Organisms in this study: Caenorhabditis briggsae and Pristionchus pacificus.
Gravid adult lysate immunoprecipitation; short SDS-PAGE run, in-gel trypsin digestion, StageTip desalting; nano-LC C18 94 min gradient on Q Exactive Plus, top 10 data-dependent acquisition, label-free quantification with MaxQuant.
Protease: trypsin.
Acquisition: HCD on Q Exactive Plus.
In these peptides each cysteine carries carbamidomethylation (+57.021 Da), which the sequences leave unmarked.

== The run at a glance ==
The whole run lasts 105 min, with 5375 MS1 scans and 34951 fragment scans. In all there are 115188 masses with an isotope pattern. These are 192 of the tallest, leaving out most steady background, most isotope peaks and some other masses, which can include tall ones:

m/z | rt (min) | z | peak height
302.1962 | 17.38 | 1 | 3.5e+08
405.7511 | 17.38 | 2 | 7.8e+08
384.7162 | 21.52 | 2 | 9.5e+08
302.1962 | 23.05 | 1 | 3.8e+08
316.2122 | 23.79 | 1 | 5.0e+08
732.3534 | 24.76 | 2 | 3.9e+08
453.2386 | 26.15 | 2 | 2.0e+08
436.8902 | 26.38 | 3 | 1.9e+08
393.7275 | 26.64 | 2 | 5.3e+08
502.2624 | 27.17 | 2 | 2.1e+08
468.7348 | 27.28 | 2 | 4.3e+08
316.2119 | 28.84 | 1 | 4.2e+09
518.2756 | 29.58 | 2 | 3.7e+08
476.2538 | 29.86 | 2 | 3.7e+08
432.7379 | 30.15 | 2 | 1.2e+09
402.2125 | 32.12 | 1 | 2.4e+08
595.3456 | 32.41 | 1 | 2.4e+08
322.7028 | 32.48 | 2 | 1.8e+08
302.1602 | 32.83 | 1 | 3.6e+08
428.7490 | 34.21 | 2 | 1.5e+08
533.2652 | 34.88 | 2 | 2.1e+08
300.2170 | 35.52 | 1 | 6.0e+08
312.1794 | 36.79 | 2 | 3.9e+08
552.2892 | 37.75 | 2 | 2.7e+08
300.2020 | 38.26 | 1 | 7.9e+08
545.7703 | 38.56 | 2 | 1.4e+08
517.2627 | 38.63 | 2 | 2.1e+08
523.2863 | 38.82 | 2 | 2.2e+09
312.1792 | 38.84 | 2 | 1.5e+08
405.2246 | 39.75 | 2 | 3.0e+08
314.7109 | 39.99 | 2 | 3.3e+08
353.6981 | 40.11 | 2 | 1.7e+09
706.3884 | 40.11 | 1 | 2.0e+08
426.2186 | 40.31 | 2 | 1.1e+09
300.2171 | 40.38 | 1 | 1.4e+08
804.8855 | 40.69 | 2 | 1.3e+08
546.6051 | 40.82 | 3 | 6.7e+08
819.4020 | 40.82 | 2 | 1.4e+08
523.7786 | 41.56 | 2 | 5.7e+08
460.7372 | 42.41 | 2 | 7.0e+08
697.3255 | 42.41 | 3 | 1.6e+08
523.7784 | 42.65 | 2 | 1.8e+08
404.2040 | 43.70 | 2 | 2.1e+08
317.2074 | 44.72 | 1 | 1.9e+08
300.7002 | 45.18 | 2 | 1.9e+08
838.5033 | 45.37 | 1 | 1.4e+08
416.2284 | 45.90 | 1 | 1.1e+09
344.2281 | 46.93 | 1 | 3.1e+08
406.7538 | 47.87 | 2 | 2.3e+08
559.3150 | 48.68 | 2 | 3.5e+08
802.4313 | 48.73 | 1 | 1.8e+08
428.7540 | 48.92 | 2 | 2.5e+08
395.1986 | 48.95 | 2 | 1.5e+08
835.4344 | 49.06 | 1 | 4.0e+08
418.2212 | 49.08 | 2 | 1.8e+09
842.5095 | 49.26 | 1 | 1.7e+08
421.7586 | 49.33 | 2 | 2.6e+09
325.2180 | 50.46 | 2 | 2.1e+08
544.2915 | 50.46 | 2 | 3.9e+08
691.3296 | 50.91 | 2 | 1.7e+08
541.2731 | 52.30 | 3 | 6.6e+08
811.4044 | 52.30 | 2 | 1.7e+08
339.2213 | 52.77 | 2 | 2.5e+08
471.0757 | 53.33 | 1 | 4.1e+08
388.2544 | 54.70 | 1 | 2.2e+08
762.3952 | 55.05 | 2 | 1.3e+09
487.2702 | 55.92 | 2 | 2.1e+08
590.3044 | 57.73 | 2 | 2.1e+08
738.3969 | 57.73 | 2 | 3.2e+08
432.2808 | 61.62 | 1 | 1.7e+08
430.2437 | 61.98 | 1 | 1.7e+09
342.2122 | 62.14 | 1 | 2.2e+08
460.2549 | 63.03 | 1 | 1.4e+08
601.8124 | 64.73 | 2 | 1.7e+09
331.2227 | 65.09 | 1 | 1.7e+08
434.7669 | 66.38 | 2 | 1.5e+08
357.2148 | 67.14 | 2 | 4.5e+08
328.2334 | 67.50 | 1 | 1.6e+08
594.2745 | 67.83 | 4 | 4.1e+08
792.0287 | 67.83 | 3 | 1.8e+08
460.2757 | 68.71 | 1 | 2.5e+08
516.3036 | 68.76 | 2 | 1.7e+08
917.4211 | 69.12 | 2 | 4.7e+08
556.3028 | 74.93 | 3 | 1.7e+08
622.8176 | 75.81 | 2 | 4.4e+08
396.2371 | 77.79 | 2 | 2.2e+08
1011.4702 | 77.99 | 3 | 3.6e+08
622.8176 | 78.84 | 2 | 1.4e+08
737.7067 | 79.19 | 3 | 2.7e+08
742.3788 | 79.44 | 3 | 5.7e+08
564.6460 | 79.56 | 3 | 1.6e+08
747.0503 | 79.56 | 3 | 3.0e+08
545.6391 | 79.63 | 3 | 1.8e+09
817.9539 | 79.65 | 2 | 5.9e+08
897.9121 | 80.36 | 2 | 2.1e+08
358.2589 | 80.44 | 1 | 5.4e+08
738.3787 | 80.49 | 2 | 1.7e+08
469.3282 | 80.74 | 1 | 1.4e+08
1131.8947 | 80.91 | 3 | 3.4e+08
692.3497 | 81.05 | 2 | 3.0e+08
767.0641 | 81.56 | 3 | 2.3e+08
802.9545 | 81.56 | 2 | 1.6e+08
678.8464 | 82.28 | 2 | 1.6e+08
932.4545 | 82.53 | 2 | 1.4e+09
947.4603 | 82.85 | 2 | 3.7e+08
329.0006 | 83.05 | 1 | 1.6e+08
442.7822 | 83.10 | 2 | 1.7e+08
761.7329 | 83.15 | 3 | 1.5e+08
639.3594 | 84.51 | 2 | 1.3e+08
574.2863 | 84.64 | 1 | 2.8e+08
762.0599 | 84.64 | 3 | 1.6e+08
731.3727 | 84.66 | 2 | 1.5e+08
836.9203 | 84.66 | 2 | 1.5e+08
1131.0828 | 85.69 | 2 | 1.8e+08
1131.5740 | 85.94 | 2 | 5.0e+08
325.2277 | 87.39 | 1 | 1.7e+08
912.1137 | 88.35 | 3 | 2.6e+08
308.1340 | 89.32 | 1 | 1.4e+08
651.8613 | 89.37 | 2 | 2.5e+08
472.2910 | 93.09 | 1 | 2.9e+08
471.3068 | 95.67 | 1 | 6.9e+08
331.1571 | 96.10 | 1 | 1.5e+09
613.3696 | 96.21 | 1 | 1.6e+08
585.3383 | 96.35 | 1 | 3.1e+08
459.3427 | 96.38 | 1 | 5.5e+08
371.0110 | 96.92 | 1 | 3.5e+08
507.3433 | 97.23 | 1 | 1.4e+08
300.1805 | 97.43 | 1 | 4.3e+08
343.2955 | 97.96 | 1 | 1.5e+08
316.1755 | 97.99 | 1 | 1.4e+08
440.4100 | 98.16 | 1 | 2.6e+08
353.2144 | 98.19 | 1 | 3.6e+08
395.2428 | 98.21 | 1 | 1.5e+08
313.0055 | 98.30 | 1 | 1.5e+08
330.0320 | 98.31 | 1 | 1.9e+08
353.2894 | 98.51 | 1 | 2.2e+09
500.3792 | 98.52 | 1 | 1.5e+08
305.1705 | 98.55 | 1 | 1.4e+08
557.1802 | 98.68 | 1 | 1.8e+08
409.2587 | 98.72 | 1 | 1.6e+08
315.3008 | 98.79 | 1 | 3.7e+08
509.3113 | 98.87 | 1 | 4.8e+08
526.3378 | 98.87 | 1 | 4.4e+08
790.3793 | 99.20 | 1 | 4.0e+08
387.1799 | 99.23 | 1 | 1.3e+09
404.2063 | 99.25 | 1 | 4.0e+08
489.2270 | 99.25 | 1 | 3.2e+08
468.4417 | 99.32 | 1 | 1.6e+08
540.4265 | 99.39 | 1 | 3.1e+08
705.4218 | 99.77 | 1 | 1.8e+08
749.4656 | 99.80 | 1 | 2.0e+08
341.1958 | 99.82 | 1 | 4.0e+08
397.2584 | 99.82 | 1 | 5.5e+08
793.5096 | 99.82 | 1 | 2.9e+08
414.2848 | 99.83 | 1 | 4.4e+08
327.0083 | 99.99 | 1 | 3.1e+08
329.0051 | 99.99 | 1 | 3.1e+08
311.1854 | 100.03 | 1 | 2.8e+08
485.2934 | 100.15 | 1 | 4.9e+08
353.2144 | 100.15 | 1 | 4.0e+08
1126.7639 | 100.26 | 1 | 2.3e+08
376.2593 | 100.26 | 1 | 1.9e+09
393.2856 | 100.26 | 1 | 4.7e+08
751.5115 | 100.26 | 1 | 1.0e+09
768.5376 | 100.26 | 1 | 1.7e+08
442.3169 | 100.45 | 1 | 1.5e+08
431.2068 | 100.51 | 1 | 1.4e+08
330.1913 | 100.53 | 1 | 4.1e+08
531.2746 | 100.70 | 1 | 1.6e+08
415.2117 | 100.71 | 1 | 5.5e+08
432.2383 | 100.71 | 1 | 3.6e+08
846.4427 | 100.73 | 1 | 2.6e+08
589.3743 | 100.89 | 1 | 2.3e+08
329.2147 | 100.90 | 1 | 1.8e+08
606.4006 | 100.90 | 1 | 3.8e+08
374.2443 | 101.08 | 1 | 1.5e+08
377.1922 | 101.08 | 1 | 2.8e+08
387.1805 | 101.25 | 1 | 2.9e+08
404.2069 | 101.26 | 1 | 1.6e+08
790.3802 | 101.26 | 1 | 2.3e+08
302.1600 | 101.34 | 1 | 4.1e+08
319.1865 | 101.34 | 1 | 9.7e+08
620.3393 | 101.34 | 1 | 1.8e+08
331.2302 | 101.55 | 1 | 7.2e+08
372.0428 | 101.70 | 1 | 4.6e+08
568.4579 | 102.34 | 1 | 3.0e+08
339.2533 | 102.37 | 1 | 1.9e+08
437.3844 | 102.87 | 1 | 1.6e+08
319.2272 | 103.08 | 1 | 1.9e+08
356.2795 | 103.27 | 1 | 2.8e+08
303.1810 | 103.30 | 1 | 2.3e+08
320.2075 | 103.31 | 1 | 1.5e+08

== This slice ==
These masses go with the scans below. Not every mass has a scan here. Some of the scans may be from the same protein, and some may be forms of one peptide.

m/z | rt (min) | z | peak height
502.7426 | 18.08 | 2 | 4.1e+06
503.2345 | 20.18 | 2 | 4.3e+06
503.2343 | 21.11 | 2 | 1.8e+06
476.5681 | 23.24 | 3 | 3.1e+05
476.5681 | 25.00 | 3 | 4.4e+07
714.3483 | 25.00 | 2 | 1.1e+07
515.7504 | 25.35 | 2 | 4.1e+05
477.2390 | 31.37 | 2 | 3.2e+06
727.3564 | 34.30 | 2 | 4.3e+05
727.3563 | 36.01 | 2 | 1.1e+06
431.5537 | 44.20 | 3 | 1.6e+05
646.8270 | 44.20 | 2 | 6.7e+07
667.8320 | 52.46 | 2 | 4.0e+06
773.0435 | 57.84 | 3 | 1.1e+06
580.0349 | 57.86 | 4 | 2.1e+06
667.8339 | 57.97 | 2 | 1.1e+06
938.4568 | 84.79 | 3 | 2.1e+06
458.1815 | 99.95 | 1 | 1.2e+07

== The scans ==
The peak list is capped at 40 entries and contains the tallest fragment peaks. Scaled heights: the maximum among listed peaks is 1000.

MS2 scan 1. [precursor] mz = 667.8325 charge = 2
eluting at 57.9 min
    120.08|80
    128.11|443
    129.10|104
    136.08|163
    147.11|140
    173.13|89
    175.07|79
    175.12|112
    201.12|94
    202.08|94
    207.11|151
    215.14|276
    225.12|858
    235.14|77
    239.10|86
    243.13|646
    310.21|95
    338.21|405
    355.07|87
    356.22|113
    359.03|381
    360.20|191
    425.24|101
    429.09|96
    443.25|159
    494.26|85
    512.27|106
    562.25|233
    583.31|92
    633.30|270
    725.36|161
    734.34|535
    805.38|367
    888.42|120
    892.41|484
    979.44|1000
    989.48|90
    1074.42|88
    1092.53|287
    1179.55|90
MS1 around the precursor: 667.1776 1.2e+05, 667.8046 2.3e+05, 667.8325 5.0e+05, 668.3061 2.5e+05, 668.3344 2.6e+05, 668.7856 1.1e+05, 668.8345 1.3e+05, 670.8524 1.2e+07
Top candidate: (+42.01)-LSISSATASDQGR (85%)
Identified fragments:
    120.08|80 ?
    128.11|443 a1
    129.10|104 ?
    136.08|163 ?
    147.11|140 ?
    173.13|89 int(SI-CO)
    175.07|79 int(SS)
    175.12|112 y1
    201.12|94 int(SI)
    202.08|94 ?
    207.11|151 ?
    215.14|276 a2
    225.12|858 b2-H2O
    235.14|77 ?
    239.10|86 ?
    243.13|646 b2
    310.21|95 ?
    338.21|405 b3-H2O
    355.07|87 ?
    356.22|113 b3
    359.03|381 ?
    360.20|191 y3
    425.24|101 b4-H2O
    429.09|96 ?
    443.25|159 b4
    494.26|85 ?
    512.27|106 b5-H2O
    562.25|233 y5
    583.31|92 b6-H2O
    633.30|270 y6
    725.36|161 ?
    734.34|535 y7
    805.38|367 y8
    888.42|120 ?
    892.41|484 y9
    979.44|1000 y10
    989.48|90 ?
    1074.42|88 ?
    1092.53|287 y11
    1179.55|90 y12

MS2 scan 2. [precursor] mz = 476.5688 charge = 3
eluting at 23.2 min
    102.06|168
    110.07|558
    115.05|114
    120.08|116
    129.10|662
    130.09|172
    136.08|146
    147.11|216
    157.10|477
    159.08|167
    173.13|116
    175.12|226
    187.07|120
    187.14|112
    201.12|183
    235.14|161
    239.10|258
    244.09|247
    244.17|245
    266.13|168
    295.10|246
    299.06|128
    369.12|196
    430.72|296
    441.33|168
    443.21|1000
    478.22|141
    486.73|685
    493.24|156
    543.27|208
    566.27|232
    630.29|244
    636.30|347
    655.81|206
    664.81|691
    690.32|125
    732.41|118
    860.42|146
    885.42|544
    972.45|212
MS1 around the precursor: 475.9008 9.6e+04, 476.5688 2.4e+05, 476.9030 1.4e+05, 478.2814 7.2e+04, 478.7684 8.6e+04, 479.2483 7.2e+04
Top candidate: VGGELSPSAHSSSGR (99%)
Identified fragments:
    102.06|168 imm. E
    110.07|558 imm. H
    115.05|114 int(GG)
    120.08|116 ?
    129.10|662 a2
    130.09|172 ?
    136.08|146 ?
    147.11|216 ?
    157.10|477 b2
    159.08|167 int(SA)
    173.13|116 int(LS-CO)
    175.12|226 y1
    187.07|120 int(GE)
    187.14|112 ?
    201.12|183 int(LS)
    235.14|161 ?
    239.10|258 ?
    244.09|247 int(GGE)
    244.17|245 ?
    266.13|168 ?
    295.10|246 ?
    299.06|128 ?
    369.12|196 ?
    430.72|296 ?
    441.33|168 ?
    443.21|1000 y9++
    478.22|141 ?
    486.73|685 y10++
    493.24|156 y5
    543.27|208 ?
    566.27|232 ?
    630.29|244 y6
    636.30|347 y13++
    655.81|206 y14-H2O++
    664.81|691 y14++
    690.32|125 ?
    732.41|118 ?
    860.42|146 ?
    885.42|544 y9
    972.45|212 y10

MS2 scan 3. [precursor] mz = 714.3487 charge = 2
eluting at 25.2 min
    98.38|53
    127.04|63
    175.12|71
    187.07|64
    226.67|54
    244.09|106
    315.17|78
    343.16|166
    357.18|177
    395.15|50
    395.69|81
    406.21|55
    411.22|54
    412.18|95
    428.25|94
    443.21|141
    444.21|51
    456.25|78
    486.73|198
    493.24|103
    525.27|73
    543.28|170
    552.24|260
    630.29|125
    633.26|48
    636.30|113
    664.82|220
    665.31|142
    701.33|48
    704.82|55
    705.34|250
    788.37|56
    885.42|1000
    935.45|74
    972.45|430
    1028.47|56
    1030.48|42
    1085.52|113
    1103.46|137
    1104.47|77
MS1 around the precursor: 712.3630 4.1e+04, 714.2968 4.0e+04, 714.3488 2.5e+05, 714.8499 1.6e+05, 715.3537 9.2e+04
The same neutral mass as scan 2, at another charge, but 2 min later. Shared peaks include that scan's y5, y6, y9, y9++, y10, y10++, y13++ and y14++.
Top candidate: VGGELSPSAHSSSGR (99%)
Identified fragments:
    98.38|53 ?
    127.04|63 ?
    175.12|71 y1
    187.07|64 int(GE)
    226.67|54 ?
    244.09|106 int(GGE)
    315.17|78 a4
    343.16|166 b4
    357.18|177 int(GGEL)
    395.15|50 ?
    395.69|81 ?
    406.21|55 y4
    411.22|54 ?
    412.18|95 ?
    428.25|94 a5
    443.21|141 y9++
    444.21|51 ?
    456.25|78 b5
    486.73|198 y10++
    493.24|103 y5
    525.27|73 b6-H2O
    543.28|170 b6
    552.24|260 ?
    630.29|125 y6
    633.26|48 ?
    636.30|113 y13++
    664.82|220 y14++
    665.31|142 ?
    701.33|48 y7
    704.82|55 ?
    705.34|250 p-H2O++
    788.37|56 y8
    885.42|1000 y9
    935.45|74 b10
    972.45|430 y10
    1028.47|56 ?
    1030.48|42 ?
    1085.52|113 y11
    1103.46|137 ?
    1104.47|77 ?

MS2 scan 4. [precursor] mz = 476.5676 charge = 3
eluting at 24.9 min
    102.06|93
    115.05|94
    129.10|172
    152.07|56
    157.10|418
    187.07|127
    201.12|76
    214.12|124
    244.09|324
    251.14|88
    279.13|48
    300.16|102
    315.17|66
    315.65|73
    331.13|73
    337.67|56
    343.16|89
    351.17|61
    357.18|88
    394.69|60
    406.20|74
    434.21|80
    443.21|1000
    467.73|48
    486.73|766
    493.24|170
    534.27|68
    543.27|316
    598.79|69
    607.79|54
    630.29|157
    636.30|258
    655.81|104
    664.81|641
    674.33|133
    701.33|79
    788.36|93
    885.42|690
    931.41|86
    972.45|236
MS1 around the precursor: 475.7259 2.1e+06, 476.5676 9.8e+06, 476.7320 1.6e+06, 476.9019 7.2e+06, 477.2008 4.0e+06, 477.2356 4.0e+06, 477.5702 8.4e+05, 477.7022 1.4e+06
Same neutral mass as scan 3, at another charge and at about the same time. Recurring here: scan 3's y7, y8, y9, y9++, y10, y10++, y13++ and y14++.
Top candidate: VGGELSPSAHSSSGR (99%)
Identified fragments:
    102.06|93 imm. E
    115.05|94 int(GG)
    129.10|172 a2
    152.07|56 ?
    157.10|418 b2
    187.07|127 int(GE)
    201.12|76 int(LS)
    214.12|124 b3
    244.09|324 int(GGE)
    251.14|88 ?
    279.13|48 ?
    300.16|102 int(GEL)
    315.17|66 a4
    315.65|73 y6++
    331.13|73 ?
    337.67|56 ?
    343.16|89 b4
    351.17|61 y7++
    357.18|88 int(GGEL)
    394.69|60 y8++
    406.20|74 y4
    434.21|80 y9-H2O++
    443.21|1000 y9++
    467.73|48 ?
    486.73|766 y10++
    493.24|170 y5
    534.27|68 y11-H2O++
    543.27|316 ?
    598.79|69 ?
    607.79|54 y12++
    630.29|157 y6
    636.30|258 y13++
    655.81|104 y14-H2O++
    664.81|641 y14++
    674.33|133 ?
    701.33|79 y7
    788.36|93 y8
    885.42|690 y9
    931.41|86 ?
    972.45|236 y10

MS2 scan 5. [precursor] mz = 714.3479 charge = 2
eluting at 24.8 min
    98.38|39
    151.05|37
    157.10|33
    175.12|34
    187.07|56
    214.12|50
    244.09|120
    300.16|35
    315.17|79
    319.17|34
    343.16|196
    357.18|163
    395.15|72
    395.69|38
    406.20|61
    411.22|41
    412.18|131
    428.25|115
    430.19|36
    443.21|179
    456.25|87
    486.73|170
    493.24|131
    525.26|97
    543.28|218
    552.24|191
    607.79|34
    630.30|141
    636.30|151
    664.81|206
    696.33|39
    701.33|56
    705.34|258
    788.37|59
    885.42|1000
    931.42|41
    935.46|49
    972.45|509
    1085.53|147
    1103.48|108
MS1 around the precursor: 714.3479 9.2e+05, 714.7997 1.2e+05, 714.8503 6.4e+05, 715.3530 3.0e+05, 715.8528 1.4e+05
Same neutral mass as scan 4, at another charge and at about the same time. Recurring here: that scan's y8, y9, y9++, y10, y10++, y12++, y13++ and y14++.
Top candidate: VGGELSPSAHSSSGR (99%)
Identified fragments:
    98.38|39 ?
    151.05|37 ?
    157.10|33 b2
    175.12|34 y1
    187.07|56 int(GE)
    214.12|50 b3
    244.09|120 int(GGE)
    300.16|35 int(GEL)
    315.17|79 a4
    319.17|34 y3
    343.16|196 b4
    357.18|163 int(GGEL)
    395.15|72 ?
    395.69|38 ?
    406.20|61 y4
    411.22|41 ?
    412.18|131 ?
    428.25|115 a5
    430.19|36 ?
    443.21|179 y9++
    456.25|87 b5
    486.73|170 y10++
    493.24|131 y5
    525.26|97 b6-H2O
    543.28|218 b6
    552.24|191 ?
    607.79|34 y12++
    630.30|141 y6
    636.30|151 y13++
    664.81|206 y14++
    696.33|39 ?
    701.33|56 y7
    705.34|258 p-H2O++
    788.37|59 y8
    885.42|1000 y9
    931.42|41 ?
    935.46|49 b10
    972.45|509 y10
    1085.53|147 y11
    1103.48|108 ?

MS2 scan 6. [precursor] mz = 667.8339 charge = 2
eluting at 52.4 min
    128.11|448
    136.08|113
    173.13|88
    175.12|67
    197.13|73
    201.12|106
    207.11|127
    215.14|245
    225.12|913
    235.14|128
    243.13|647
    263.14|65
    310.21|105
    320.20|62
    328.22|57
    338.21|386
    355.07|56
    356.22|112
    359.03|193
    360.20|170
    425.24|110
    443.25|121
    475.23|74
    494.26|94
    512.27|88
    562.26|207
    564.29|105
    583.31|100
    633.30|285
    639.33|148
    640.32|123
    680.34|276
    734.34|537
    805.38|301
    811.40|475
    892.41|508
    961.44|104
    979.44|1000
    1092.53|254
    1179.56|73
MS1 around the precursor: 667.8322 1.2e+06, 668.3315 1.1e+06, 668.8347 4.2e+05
The same precursor as scan 1, but 6 min earlier. Shared peaks include scan 1's y5, y6, y7, y8, y9, y10, y11 and y12.
Top candidate: (+42.01)-LSISSATASDQGR (90%)
Identified fragments:
    128.11|448 a1
    136.08|113 ?
    173.13|88 int(SI-CO)
    175.12|67 y1
    197.13|73 ?
    201.12|106 int(SI)
    207.11|127 ?
    215.14|245 a2
    225.12|913 b2-H2O
    235.14|128 ?
    243.13|647 b2
    263.14|65 ?
    310.21|105 ?
    320.20|62 ?
    328.22|57 a3
    338.21|386 b3-H2O
    355.07|56 ?
    356.22|112 b3
    359.03|193 ?
    360.20|170 y3
    425.24|110 b4-H2O
    443.25|121 b4
    475.23|74 y4
    494.26|94 ?
    512.27|88 b5-H2O
    562.26|207 y5
    564.29|105 ?
    583.31|100 b6-H2O
    633.30|285 y6
    639.33|148 ?
    640.32|123 ?
    680.34|276 ?
    734.34|537 y7
    805.38|301 y8
    811.40|475 ?
    892.41|508 y9
    961.44|104 y10-H2O
    979.44|1000 y10
    1092.53|254 y11
    1179.56|73 y12

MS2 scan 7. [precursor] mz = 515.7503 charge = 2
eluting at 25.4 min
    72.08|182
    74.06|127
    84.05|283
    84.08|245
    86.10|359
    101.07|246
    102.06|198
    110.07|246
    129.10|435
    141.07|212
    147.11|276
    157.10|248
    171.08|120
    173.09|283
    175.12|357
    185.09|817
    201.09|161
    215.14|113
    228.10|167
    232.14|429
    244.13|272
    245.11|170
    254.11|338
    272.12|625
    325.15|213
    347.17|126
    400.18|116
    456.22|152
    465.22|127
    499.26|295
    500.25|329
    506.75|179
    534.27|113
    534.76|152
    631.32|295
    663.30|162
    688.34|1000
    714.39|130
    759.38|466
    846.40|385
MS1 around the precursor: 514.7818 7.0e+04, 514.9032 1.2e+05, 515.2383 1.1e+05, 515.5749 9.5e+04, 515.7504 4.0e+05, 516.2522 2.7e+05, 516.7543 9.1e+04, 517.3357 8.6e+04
Top candidate: (+26.02)-TGSAGNGLDGR (80%)
Identified fragments:
    72.08|182 ?
    74.06|127 imm. T
    84.05|283 ?
    84.08|245 ?
    86.10|359 imm. L/I
    101.07|246 ?
    102.06|198 ?
    110.07|246 ?
    129.10|435 ?
    141.07|212 ?
    147.11|276 ?
    157.10|248 a2
    171.08|120 ?
    173.09|283 ?
    175.12|357 y1
    185.09|817 b2
    201.09|161 ?
    215.14|113 ?
    228.10|167 ?
    232.14|429 y2
    244.13|272 a3
    245.11|170 ?
    254.11|338 b3-H2O
    272.12|625 b3
    325.15|213 b4-H2O
    347.17|126 y3
    400.18|116 b5
    456.22|152 ?
    465.22|127 ?
    499.26|295 y5-H2O
    500.25|329 y5-NH3
    506.75|179 ?
    534.27|113 ?
    534.76|152 ?
    631.32|295 y6
    663.30|162 ?
    688.34|1000 y7
    714.39|130 ?
    759.38|466 y8
    846.40|385 y9

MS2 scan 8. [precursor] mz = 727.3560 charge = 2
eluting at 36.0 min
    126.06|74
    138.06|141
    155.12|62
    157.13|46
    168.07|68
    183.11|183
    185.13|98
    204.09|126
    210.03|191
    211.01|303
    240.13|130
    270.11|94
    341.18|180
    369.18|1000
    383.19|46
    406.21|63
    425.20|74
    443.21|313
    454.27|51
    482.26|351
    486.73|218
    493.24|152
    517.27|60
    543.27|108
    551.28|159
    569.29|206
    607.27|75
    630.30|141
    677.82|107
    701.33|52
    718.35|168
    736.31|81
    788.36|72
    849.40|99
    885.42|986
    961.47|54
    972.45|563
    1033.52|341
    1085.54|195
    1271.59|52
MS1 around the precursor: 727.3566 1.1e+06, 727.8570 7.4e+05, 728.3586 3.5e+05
Compared with scan 2, this peptide measures about 26.01 Da heavier. Recurring here: that scan's y5, y6, y9, y9++, y10 and y10++. Shifted by that mass: that scan's b2 to 183.11.
Top candidate: (+26.02)-VGGELSPSAHSSSGR (75%)
Identified fragments:
    126.06|74 ?
    138.06|141 ?
    155.12|62 a2
    157.13|46 ?
    168.07|68 ?
    183.11|183 b2
    185.13|98 ?
    204.09|126 ?
    210.03|191 ?
    211.01|303 ?
    240.13|130 b3
    270.11|94 ?
    341.18|180 a4
    369.18|1000 b4
    383.19|46 ?
    406.21|63 y4
    425.20|74 ?
    443.21|313 y9++
    454.27|51 a5
    482.26|351 b5
    486.73|218 y10++
    493.24|152 y5
    517.27|60 ?
    543.27|108 y11++
    551.28|159 b6-H2O
    569.29|206 b6
    607.27|75 ?
    630.30|141 y6
    677.82|107 ?
    701.33|52 y7
    718.35|168 p-H2O++
    736.31|81 ?
    788.36|72 y8
    849.40|99 ?
    885.42|986 y9
    961.47|54 b10
    972.45|563 y10
    1033.52|341 ?
    1085.54|195 y11
    1271.59|52 y13

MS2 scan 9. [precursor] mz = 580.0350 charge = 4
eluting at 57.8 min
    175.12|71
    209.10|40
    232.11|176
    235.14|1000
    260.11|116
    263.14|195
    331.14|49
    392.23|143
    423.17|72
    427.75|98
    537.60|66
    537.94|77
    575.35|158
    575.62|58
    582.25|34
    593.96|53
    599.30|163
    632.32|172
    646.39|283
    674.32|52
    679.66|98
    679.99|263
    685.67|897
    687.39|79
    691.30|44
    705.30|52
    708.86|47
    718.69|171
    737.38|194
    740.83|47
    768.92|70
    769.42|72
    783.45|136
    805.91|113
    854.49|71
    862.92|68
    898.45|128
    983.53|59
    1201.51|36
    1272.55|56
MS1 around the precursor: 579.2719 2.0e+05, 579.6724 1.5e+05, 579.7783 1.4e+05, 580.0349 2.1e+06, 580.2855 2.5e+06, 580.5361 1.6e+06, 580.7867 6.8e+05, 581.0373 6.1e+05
Top candidate: YVCVANHGGQTFEAHASLTVR (99%)
Identified fragments:
    175.12|71 y1
    209.10|40 int(AH)
    232.11|176 int(VC-CO)
    235.14|1000 a2
    260.11|116 int(VC)
    263.14|195 b2
    331.14|49 int(CVA)
    392.23|143 y7++
    423.17|72 b3
    427.75|98 y8++
    537.60|66 y15+++
    537.94|77 y15+++ 13C
    575.35|158 y5
    575.62|58 y16+++
    582.25|34 ?
    593.96|53 ?
    599.30|163 y17+++
    632.32|172 y18+++
    646.39|283 y6
    674.32|52 ?
    679.66|98 ?
    679.99|263 ?
    685.67|897 y19+++
    687.39|79 ?
    691.30|44 ?
    705.30|52 ?
    708.86|47 y13++
    718.69|171 y20+++
    737.38|194 y14++
    740.83|47 ?
    768.92|70 ?
    769.42|72 ?
    783.45|136 y7
    805.91|113 y15++
    854.49|71 y8
    862.92|68 y16++
    898.45|128 y17++
    983.53|59 y9
    1201.51|36 ?
    1272.55|56 ?

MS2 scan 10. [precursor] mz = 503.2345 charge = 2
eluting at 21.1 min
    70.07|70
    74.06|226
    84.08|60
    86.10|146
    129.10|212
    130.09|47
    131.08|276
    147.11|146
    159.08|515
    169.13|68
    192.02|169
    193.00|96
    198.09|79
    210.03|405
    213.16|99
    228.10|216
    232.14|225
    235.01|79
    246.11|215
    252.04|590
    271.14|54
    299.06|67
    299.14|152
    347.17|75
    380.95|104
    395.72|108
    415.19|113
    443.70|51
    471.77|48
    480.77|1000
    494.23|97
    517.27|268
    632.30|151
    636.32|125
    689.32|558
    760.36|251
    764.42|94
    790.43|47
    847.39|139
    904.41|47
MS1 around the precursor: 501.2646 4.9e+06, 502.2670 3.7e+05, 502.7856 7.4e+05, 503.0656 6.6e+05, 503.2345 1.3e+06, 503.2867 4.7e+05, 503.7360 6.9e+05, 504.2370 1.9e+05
Top candidate: TGSAGN(+0.98)GLDGR (99%)
Identified fragments:
    70.07|70 ?
    74.06|226 a1
    84.08|60 ?
    86.10|146 imm. L/I
    129.10|212 ?
    130.09|47 ?
    131.08|276 a2
    147.11|146 ?
    159.08|515 b2
    169.13|68 ?
    192.02|169 ?
    193.00|96 ?
    198.09|79 ?
    210.03|405 ?
    213.16|99 ?
    228.10|216 b3-H2O
    232.14|225 y2
    235.01|79 ?
    246.11|215 b3
    252.04|590 ?
    271.14|54 ?
    299.06|67 ?
    299.14|152 b4-H2O
    347.17|75 y3
    380.95|104 ?
    395.72|108 ?
    415.19|113 y9-H2O++
    443.70|51 y10-H2O++
    471.77|48 ?
    480.77|1000 ?
    494.23|97 p-H2O++
    517.27|268 y5
    632.30|151 y6
    636.32|125 ?
    689.32|558 y7
    760.36|251 y8
    764.42|94 ?
    790.43|47 ?
    847.39|139 y9
    904.41|47 y10

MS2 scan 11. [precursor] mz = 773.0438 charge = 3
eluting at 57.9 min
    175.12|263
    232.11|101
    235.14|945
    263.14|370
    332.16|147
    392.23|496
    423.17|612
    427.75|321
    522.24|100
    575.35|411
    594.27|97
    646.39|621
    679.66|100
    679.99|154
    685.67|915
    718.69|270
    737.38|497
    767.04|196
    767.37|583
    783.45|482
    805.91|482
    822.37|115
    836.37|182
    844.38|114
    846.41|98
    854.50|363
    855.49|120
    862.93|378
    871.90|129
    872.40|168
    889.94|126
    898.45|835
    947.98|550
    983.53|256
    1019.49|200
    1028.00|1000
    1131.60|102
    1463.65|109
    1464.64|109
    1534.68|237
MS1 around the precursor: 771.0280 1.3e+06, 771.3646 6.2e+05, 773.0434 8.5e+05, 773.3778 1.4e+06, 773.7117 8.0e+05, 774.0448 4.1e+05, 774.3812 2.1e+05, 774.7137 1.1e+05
The same neutral mass as scan 9, in a different charge state and at about the same time. The peaks in common include scan 9's y8++, y9, y14++, y15++, y16++, y17++, y19+++ and y20+++.
Top candidate: YVCVANHGGQTFEAHASLTVR (99%)
Identified fragments:
    175.12|263 y1
    232.11|101 ?
    235.14|945 a2
    263.14|370 b2
    332.16|147 ?
    392.23|496 y7++
    423.17|612 b3
    427.75|321 y8++
    522.24|100 b4
    575.35|411 y5
    594.27|97 b11++
    646.39|621 y6
    679.66|100 ?
    679.99|154 ?
    685.67|915 y19+++
    718.69|270 y20+++
    737.38|497 y14++
    767.04|196 p-H2O+++
    767.37|583 p-NH3+++
    783.45|482 y7
    805.91|482 y15++
    822.37|115 ?
    836.37|182 b15++
    844.38|114 b7
    846.41|98 ?
    854.50|363 ?
    855.49|120 ?
    862.93|378 y16++
    871.90|129 b16++
    872.40|168 b16++ 13C
    889.94|126 y17-NH3++
    898.45|835 y17++
    947.98|550 y18++
    983.53|256 y9
    1019.49|200 y19-NH3++
    1028.00|1000 y19++
    1131.60|102 ?
    1463.65|109 b13
    1464.64|109 b13 13C
    1534.68|237 b14

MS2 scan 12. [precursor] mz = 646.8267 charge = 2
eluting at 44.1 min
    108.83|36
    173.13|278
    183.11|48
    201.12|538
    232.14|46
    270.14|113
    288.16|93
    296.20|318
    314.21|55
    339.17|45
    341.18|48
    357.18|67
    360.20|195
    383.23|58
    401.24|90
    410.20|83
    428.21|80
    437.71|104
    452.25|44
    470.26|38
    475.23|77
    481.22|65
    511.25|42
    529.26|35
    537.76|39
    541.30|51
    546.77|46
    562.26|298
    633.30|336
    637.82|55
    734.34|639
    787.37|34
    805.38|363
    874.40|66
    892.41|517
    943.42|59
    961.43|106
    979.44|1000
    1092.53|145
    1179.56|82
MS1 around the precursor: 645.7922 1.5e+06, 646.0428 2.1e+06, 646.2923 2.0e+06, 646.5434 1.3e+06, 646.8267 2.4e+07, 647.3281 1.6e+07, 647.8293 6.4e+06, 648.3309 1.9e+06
Compared with scan 1, the neutral mass is about 42.01 Da lighter. The peaks in common include scan 1's y5, y6, y7, y8, y9, y10, y11 and y12. Shifted by that mass: scan 1's b2 to 201.12, b3 to 314.21, b4 to 401.24.
Top candidate: LSISSATASDQGR (99%)
Identified fragments:
    108.83|36 ?
    173.13|278 a2
    183.11|48 b2-H2O
    201.12|538 b2
    232.14|46 y2
    270.14|113 int(SIS-H2O)
    288.16|93 int(SIS)
    296.20|318 b3-H2O
    314.21|55 b3
    339.17|45 ?
    341.18|48 ?
    357.18|67 ?
    360.20|195 y3
    383.23|58 b4-H2O
    401.24|90 b4
    410.20|83 ?
    428.21|80 ?
    437.71|104 y9-H2O++
    452.25|44 ?
    470.26|38 b5-H2O
    475.23|77 y4
    481.22|65 y10-H2O++
    511.25|42 ?
    529.26|35 ?
    537.76|39 y11-H2O++
    541.30|51 b6-H2O
    546.77|46 y11++
    562.26|298 y5
    633.30|336 y6
    637.82|55 p-H2O++
    734.34|639 y7
    787.37|34 y8-H2O
    805.38|363 y8
    874.40|66 y9-H2O
    892.41|517 y9
    943.42|59 ?
    961.43|106 y10-H2O
    979.44|1000 y10
    1092.53|145 y11
    1179.56|82 y12

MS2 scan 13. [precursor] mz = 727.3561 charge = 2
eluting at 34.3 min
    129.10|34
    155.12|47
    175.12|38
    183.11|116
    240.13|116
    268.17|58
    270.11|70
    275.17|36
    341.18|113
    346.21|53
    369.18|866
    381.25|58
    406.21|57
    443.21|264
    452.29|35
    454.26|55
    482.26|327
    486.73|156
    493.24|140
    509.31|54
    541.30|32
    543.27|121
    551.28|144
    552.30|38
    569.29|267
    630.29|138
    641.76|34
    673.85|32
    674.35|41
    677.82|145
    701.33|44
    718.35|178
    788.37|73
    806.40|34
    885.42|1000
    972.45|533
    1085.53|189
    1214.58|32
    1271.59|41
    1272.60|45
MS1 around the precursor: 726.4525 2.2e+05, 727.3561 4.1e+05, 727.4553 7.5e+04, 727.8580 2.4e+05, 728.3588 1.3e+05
Against scan 2, this peptide measures about 26.01 Da heavier. The peaks in common include that scan's y1, y5, y6, y9, y9++, y10 and y10++. Moved by the same mass: that scan's b2 to 183.11.
Top candidate: (+26.02)-VGGELSPSAHSSSGR (70%)
Identified fragments:
    129.10|34 ?
    155.12|47 a2
    175.12|38 y1
    183.11|116 b2
    240.13|116 b3
    268.17|58 ?
    270.11|70 ?
    275.17|36 ?
    341.18|113 a4
    346.21|53 ?
    369.18|866 b4
    381.25|58 ?
    406.21|57 y4
    443.21|264 y9++
    452.29|35 ?
    454.26|55 a5
    482.26|327 b5
    486.73|156 y10++
    493.24|140 y5
    509.31|54 ?
    541.30|32 a6
    543.27|121 y11++
    551.28|144 b6-H2O
    552.30|38 ?
    569.29|267 b6
    630.29|138 y6
    641.76|34 ?
    673.85|32 ?
    674.35|41 ?
    677.82|145 ?
    701.33|44 y7
    718.35|178 p-H2O++
    788.37|73 y8
    806.40|34 ?
    885.42|1000 y9
    972.45|533 y10
    1085.53|189 y11
    1214.58|32 y12
    1271.59|41 y13
    1272.60|45 y13 13C

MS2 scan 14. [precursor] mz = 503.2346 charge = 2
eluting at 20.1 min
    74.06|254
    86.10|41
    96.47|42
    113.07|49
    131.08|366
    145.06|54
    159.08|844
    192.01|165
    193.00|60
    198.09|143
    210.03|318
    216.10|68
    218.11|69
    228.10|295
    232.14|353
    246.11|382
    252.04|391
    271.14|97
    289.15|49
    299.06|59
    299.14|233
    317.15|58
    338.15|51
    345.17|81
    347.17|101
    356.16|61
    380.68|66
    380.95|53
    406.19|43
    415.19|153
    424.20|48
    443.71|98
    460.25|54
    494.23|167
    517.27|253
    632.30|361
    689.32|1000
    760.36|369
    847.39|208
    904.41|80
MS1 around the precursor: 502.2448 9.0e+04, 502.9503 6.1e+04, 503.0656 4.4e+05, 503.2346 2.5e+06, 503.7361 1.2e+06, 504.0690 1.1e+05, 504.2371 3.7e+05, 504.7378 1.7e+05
Same precursor as scan 10. Shared peaks include scan 10's y2, y3, y5, y6, y7, y8, y9 and y10.
Top candidate: TGSAGN(+0.98)GLDGR (99%)
Identified fragments:
    74.06|254 a1
    86.10|41 imm. L/I
    96.47|42 ?
    113.07|49 ?
    131.08|366 a2
    145.06|54 int(GS)
    159.08|844 b2
    192.01|165 ?
    193.00|60 ?
    198.09|143 int(GSA-H2O)
    210.03|318 ?
    216.10|68 int(GSA)
    218.11|69 a3
    228.10|295 b3-H2O
    232.14|353 y2
    246.11|382 b3
    252.04|391 ?
    271.14|97 ?
    289.15|49 a4
    299.06|59 ?
    299.14|233 b4-H2O
    317.15|58 b4
    338.15|51 ?
    345.17|81 y7++
    347.17|101 y3
    356.16|61 b5-H2O
    380.68|66 y8++
    380.95|53 ?
    406.19|43 ?
    415.19|153 y9-H2O++
    424.20|48 y9++
    443.71|98 y10-H2O++
    460.25|54 y4
    494.23|167 p-H2O++
    517.27|253 y5
    632.30|361 y6
    689.32|1000 y7
    760.36|369 y8
    847.39|208 y9
    904.41|80 y10

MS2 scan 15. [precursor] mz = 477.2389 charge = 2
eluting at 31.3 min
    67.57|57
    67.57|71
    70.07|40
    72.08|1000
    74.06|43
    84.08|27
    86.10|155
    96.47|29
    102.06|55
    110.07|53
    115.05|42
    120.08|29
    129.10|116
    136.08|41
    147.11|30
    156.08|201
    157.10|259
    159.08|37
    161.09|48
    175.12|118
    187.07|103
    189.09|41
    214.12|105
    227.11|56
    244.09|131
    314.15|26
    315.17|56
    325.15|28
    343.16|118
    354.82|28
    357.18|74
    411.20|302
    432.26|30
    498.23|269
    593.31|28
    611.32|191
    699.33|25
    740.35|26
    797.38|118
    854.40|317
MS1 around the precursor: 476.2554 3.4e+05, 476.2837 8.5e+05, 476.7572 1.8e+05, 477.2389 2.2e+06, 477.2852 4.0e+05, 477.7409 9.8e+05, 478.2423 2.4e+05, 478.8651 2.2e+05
Compared with scan 4, this peptide measures about 474.22 Da lighter. Shared peaks include scan 4's b2, b3 and b4. Moved by the same mass: scan 4's y6 to 156.08 (y1 here), y7 to 227.11 (y2 here), y8 to 314.15 (y3 here), y9 to 411.20 (y4 here), y10 to 498.23 (y5 here).
Top candidate: VGGELSPSAH (99%)
Identified fragments:
    67.57|57 ?
    67.57|71 ?
    70.07|40 imm. P
    72.08|1000 imm. V
    74.06|43 ?
    84.08|27 ?
    86.10|155 imm. L/I
    96.47|29 ?
    102.06|55 imm. E
    110.07|53 imm. H
    115.05|42 int(GG)
    120.08|29 ?
    129.10|116 a2
    136.08|41 ?
    147.11|30 ?
    156.08|201 y1
    157.10|259 b2
    159.08|37 int(SA)
    161.09|48 ?
    175.12|118 ?
    187.07|103 int(GE)
    189.09|41 ?
    214.12|105 b3
    227.11|56 y2
    244.09|131 int(GGE)
    314.15|26 y3
    315.17|56 a4
    325.15|28 b4-H2O
    343.16|118 b4
    354.82|28 ?
    357.18|74 int(GGEL)
    411.20|302 y4
    432.26|30 ?
    498.23|269 y5
    593.31|28 y6-H2O
    611.32|191 y6
    699.33|25 ?
    740.35|26 y7
    797.38|118 y8
    854.40|317 y9

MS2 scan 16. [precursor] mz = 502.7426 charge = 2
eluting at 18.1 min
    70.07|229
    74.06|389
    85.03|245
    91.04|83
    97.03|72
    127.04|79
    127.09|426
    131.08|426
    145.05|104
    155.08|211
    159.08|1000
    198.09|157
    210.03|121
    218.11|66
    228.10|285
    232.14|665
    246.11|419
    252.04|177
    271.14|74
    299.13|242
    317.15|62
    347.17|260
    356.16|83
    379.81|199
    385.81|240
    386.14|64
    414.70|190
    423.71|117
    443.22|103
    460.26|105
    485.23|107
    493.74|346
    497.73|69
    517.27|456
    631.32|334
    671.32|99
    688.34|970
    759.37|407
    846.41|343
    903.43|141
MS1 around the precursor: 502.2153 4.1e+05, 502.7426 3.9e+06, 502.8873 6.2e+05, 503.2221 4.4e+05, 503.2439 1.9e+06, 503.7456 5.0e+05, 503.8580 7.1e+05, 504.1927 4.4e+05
Compared with scan 10, this peptide measures about 0.98 Da lighter. Recurring here: scan 10's b2, b3, y2, y3 and y5. Shifted by that mass: scan 10's y6 to 631.32, y7 to 688.34, y8 to 759.37, y9 to 846.41, y10 to 903.43.
Top candidate: TGSAGNGLDGR (99%)
Identified fragments:
    70.07|229 ?
    74.06|389 a1
    85.03|245 ?
    91.04|83 ?
    97.03|72 ?
    127.04|79 ?
    127.09|426 ?
    131.08|426 a2
    145.05|104 ?
    155.08|211 ?
    159.08|1000 b2
    198.09|157 ?
    210.03|121 ?
    218.11|66 a3
    228.10|285 b3-H2O
    232.14|665 y2
    246.11|419 b3
    252.04|177 ?
    271.14|74 ?
    299.13|242 b4-H2O
    317.15|62 b4
    347.17|260 y3
    356.16|83 b5-H2O
    379.81|199 ?
    385.81|240 ?
    386.14|64 ?
    414.70|190 y9-H2O++
    423.71|117 y9++
    443.22|103 y10-H2O++
    460.26|105 y4
    485.23|107 ?
    493.74|346 p-H2O++
    497.73|69 ?
    517.27|456 y5
    631.32|334 y6
    671.32|99 y7-NH3
    688.34|970 y7
    759.37|407 y8
    846.41|343 y9
    903.43|141 y10

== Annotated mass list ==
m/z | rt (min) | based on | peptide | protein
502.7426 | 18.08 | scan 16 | TGSAGNGLDGR | Basement membrane-specific heparan sulfate proteoglycan core protein (A0A8R1YA67)
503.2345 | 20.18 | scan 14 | TGSAGN(+0.98)GLDGR | Basement membrane-specific heparan sulfate proteoglycan core protein (A0A8R1YA67)
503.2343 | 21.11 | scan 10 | TGSAGN(+0.98)GLDGR | Basement membrane-specific heparan sulfate proteoglycan core protein (A0A8R1YA67)
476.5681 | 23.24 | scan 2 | VGGELSPSAHSSSGR | Basement membrane-specific heparan sulfate proteoglycan core protein (A0A8R1YA67)
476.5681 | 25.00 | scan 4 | VGGELSPSAHSSSGR | Basement membrane-specific heparan sulfate proteoglycan core protein (A0A8R1YA67)
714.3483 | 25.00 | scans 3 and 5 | VGGELSPSAHSSSGR | Basement membrane-specific heparan sulfate proteoglycan core protein (A0A8R1YA67)
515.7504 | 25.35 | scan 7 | (+26.02)-TGSAGNGLDGR (uncertain) | Basement membrane-specific heparan sulfate proteoglycan core protein (A0A8R1YA67), if the peptide is right
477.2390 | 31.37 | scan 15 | VGGELSPSAH | Basement membrane-specific heparan sulfate proteoglycan core protein (A0A8R1YA67)
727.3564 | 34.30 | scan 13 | (+26.02)-VGGELSPSAHSSSGR (uncertain) | Basement membrane-specific heparan sulfate proteoglycan core protein (A0A8R1YA67), if the peptide is right
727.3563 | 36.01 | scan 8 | (+26.02)-VGGELSPSAHSSSGR (uncertain) | Basement membrane-specific heparan sulfate proteoglycan core protein (A0A8R1YA67), if the peptide is right
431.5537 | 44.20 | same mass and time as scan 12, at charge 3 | LSISSATASDQGR | Basement membrane-specific heparan sulfate proteoglycan core protein (A0A8R1YA67)
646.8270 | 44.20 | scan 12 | LSISSATASDQGR | Basement membrane-specific heparan sulfate proteoglycan core protein (A0A8R1YA67)
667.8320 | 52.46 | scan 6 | (+42.01)-LSISSATASDQGR | Basement membrane-specific heparan sulfate proteoglycan core protein (A0A8R1YA67)
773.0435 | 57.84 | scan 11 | YVCVANHGGQTFEAHASLTVR | Basement membrane-specific heparan sulfate proteoglycan core protein (A0A8R1YA67)
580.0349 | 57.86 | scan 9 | YVCVANHGGQTFEAHASLTVR | Basement membrane-specific heparan sulfate proteoglycan core protein (A0A8R1YA67)
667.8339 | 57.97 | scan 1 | (+42.01)-LSISSATASDQGR | Basement membrane-specific heparan sulfate proteoglycan core protein (A0A8R1YA67)
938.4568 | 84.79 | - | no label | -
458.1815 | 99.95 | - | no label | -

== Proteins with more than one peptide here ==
- Scans 1, 2, 3, 4, 5, 6, 9, 10, 11, 12, 14, 15 and 16: 5 peptides of Basement membrane-specific heparan sulfate proteoglycan core protein (WBGene00099475, A0A8R1YA67, Pristionchus pacificus). These scans cover residues 839-898 of its 4748 residues. Scans 7, 8 and 13 may belong here too.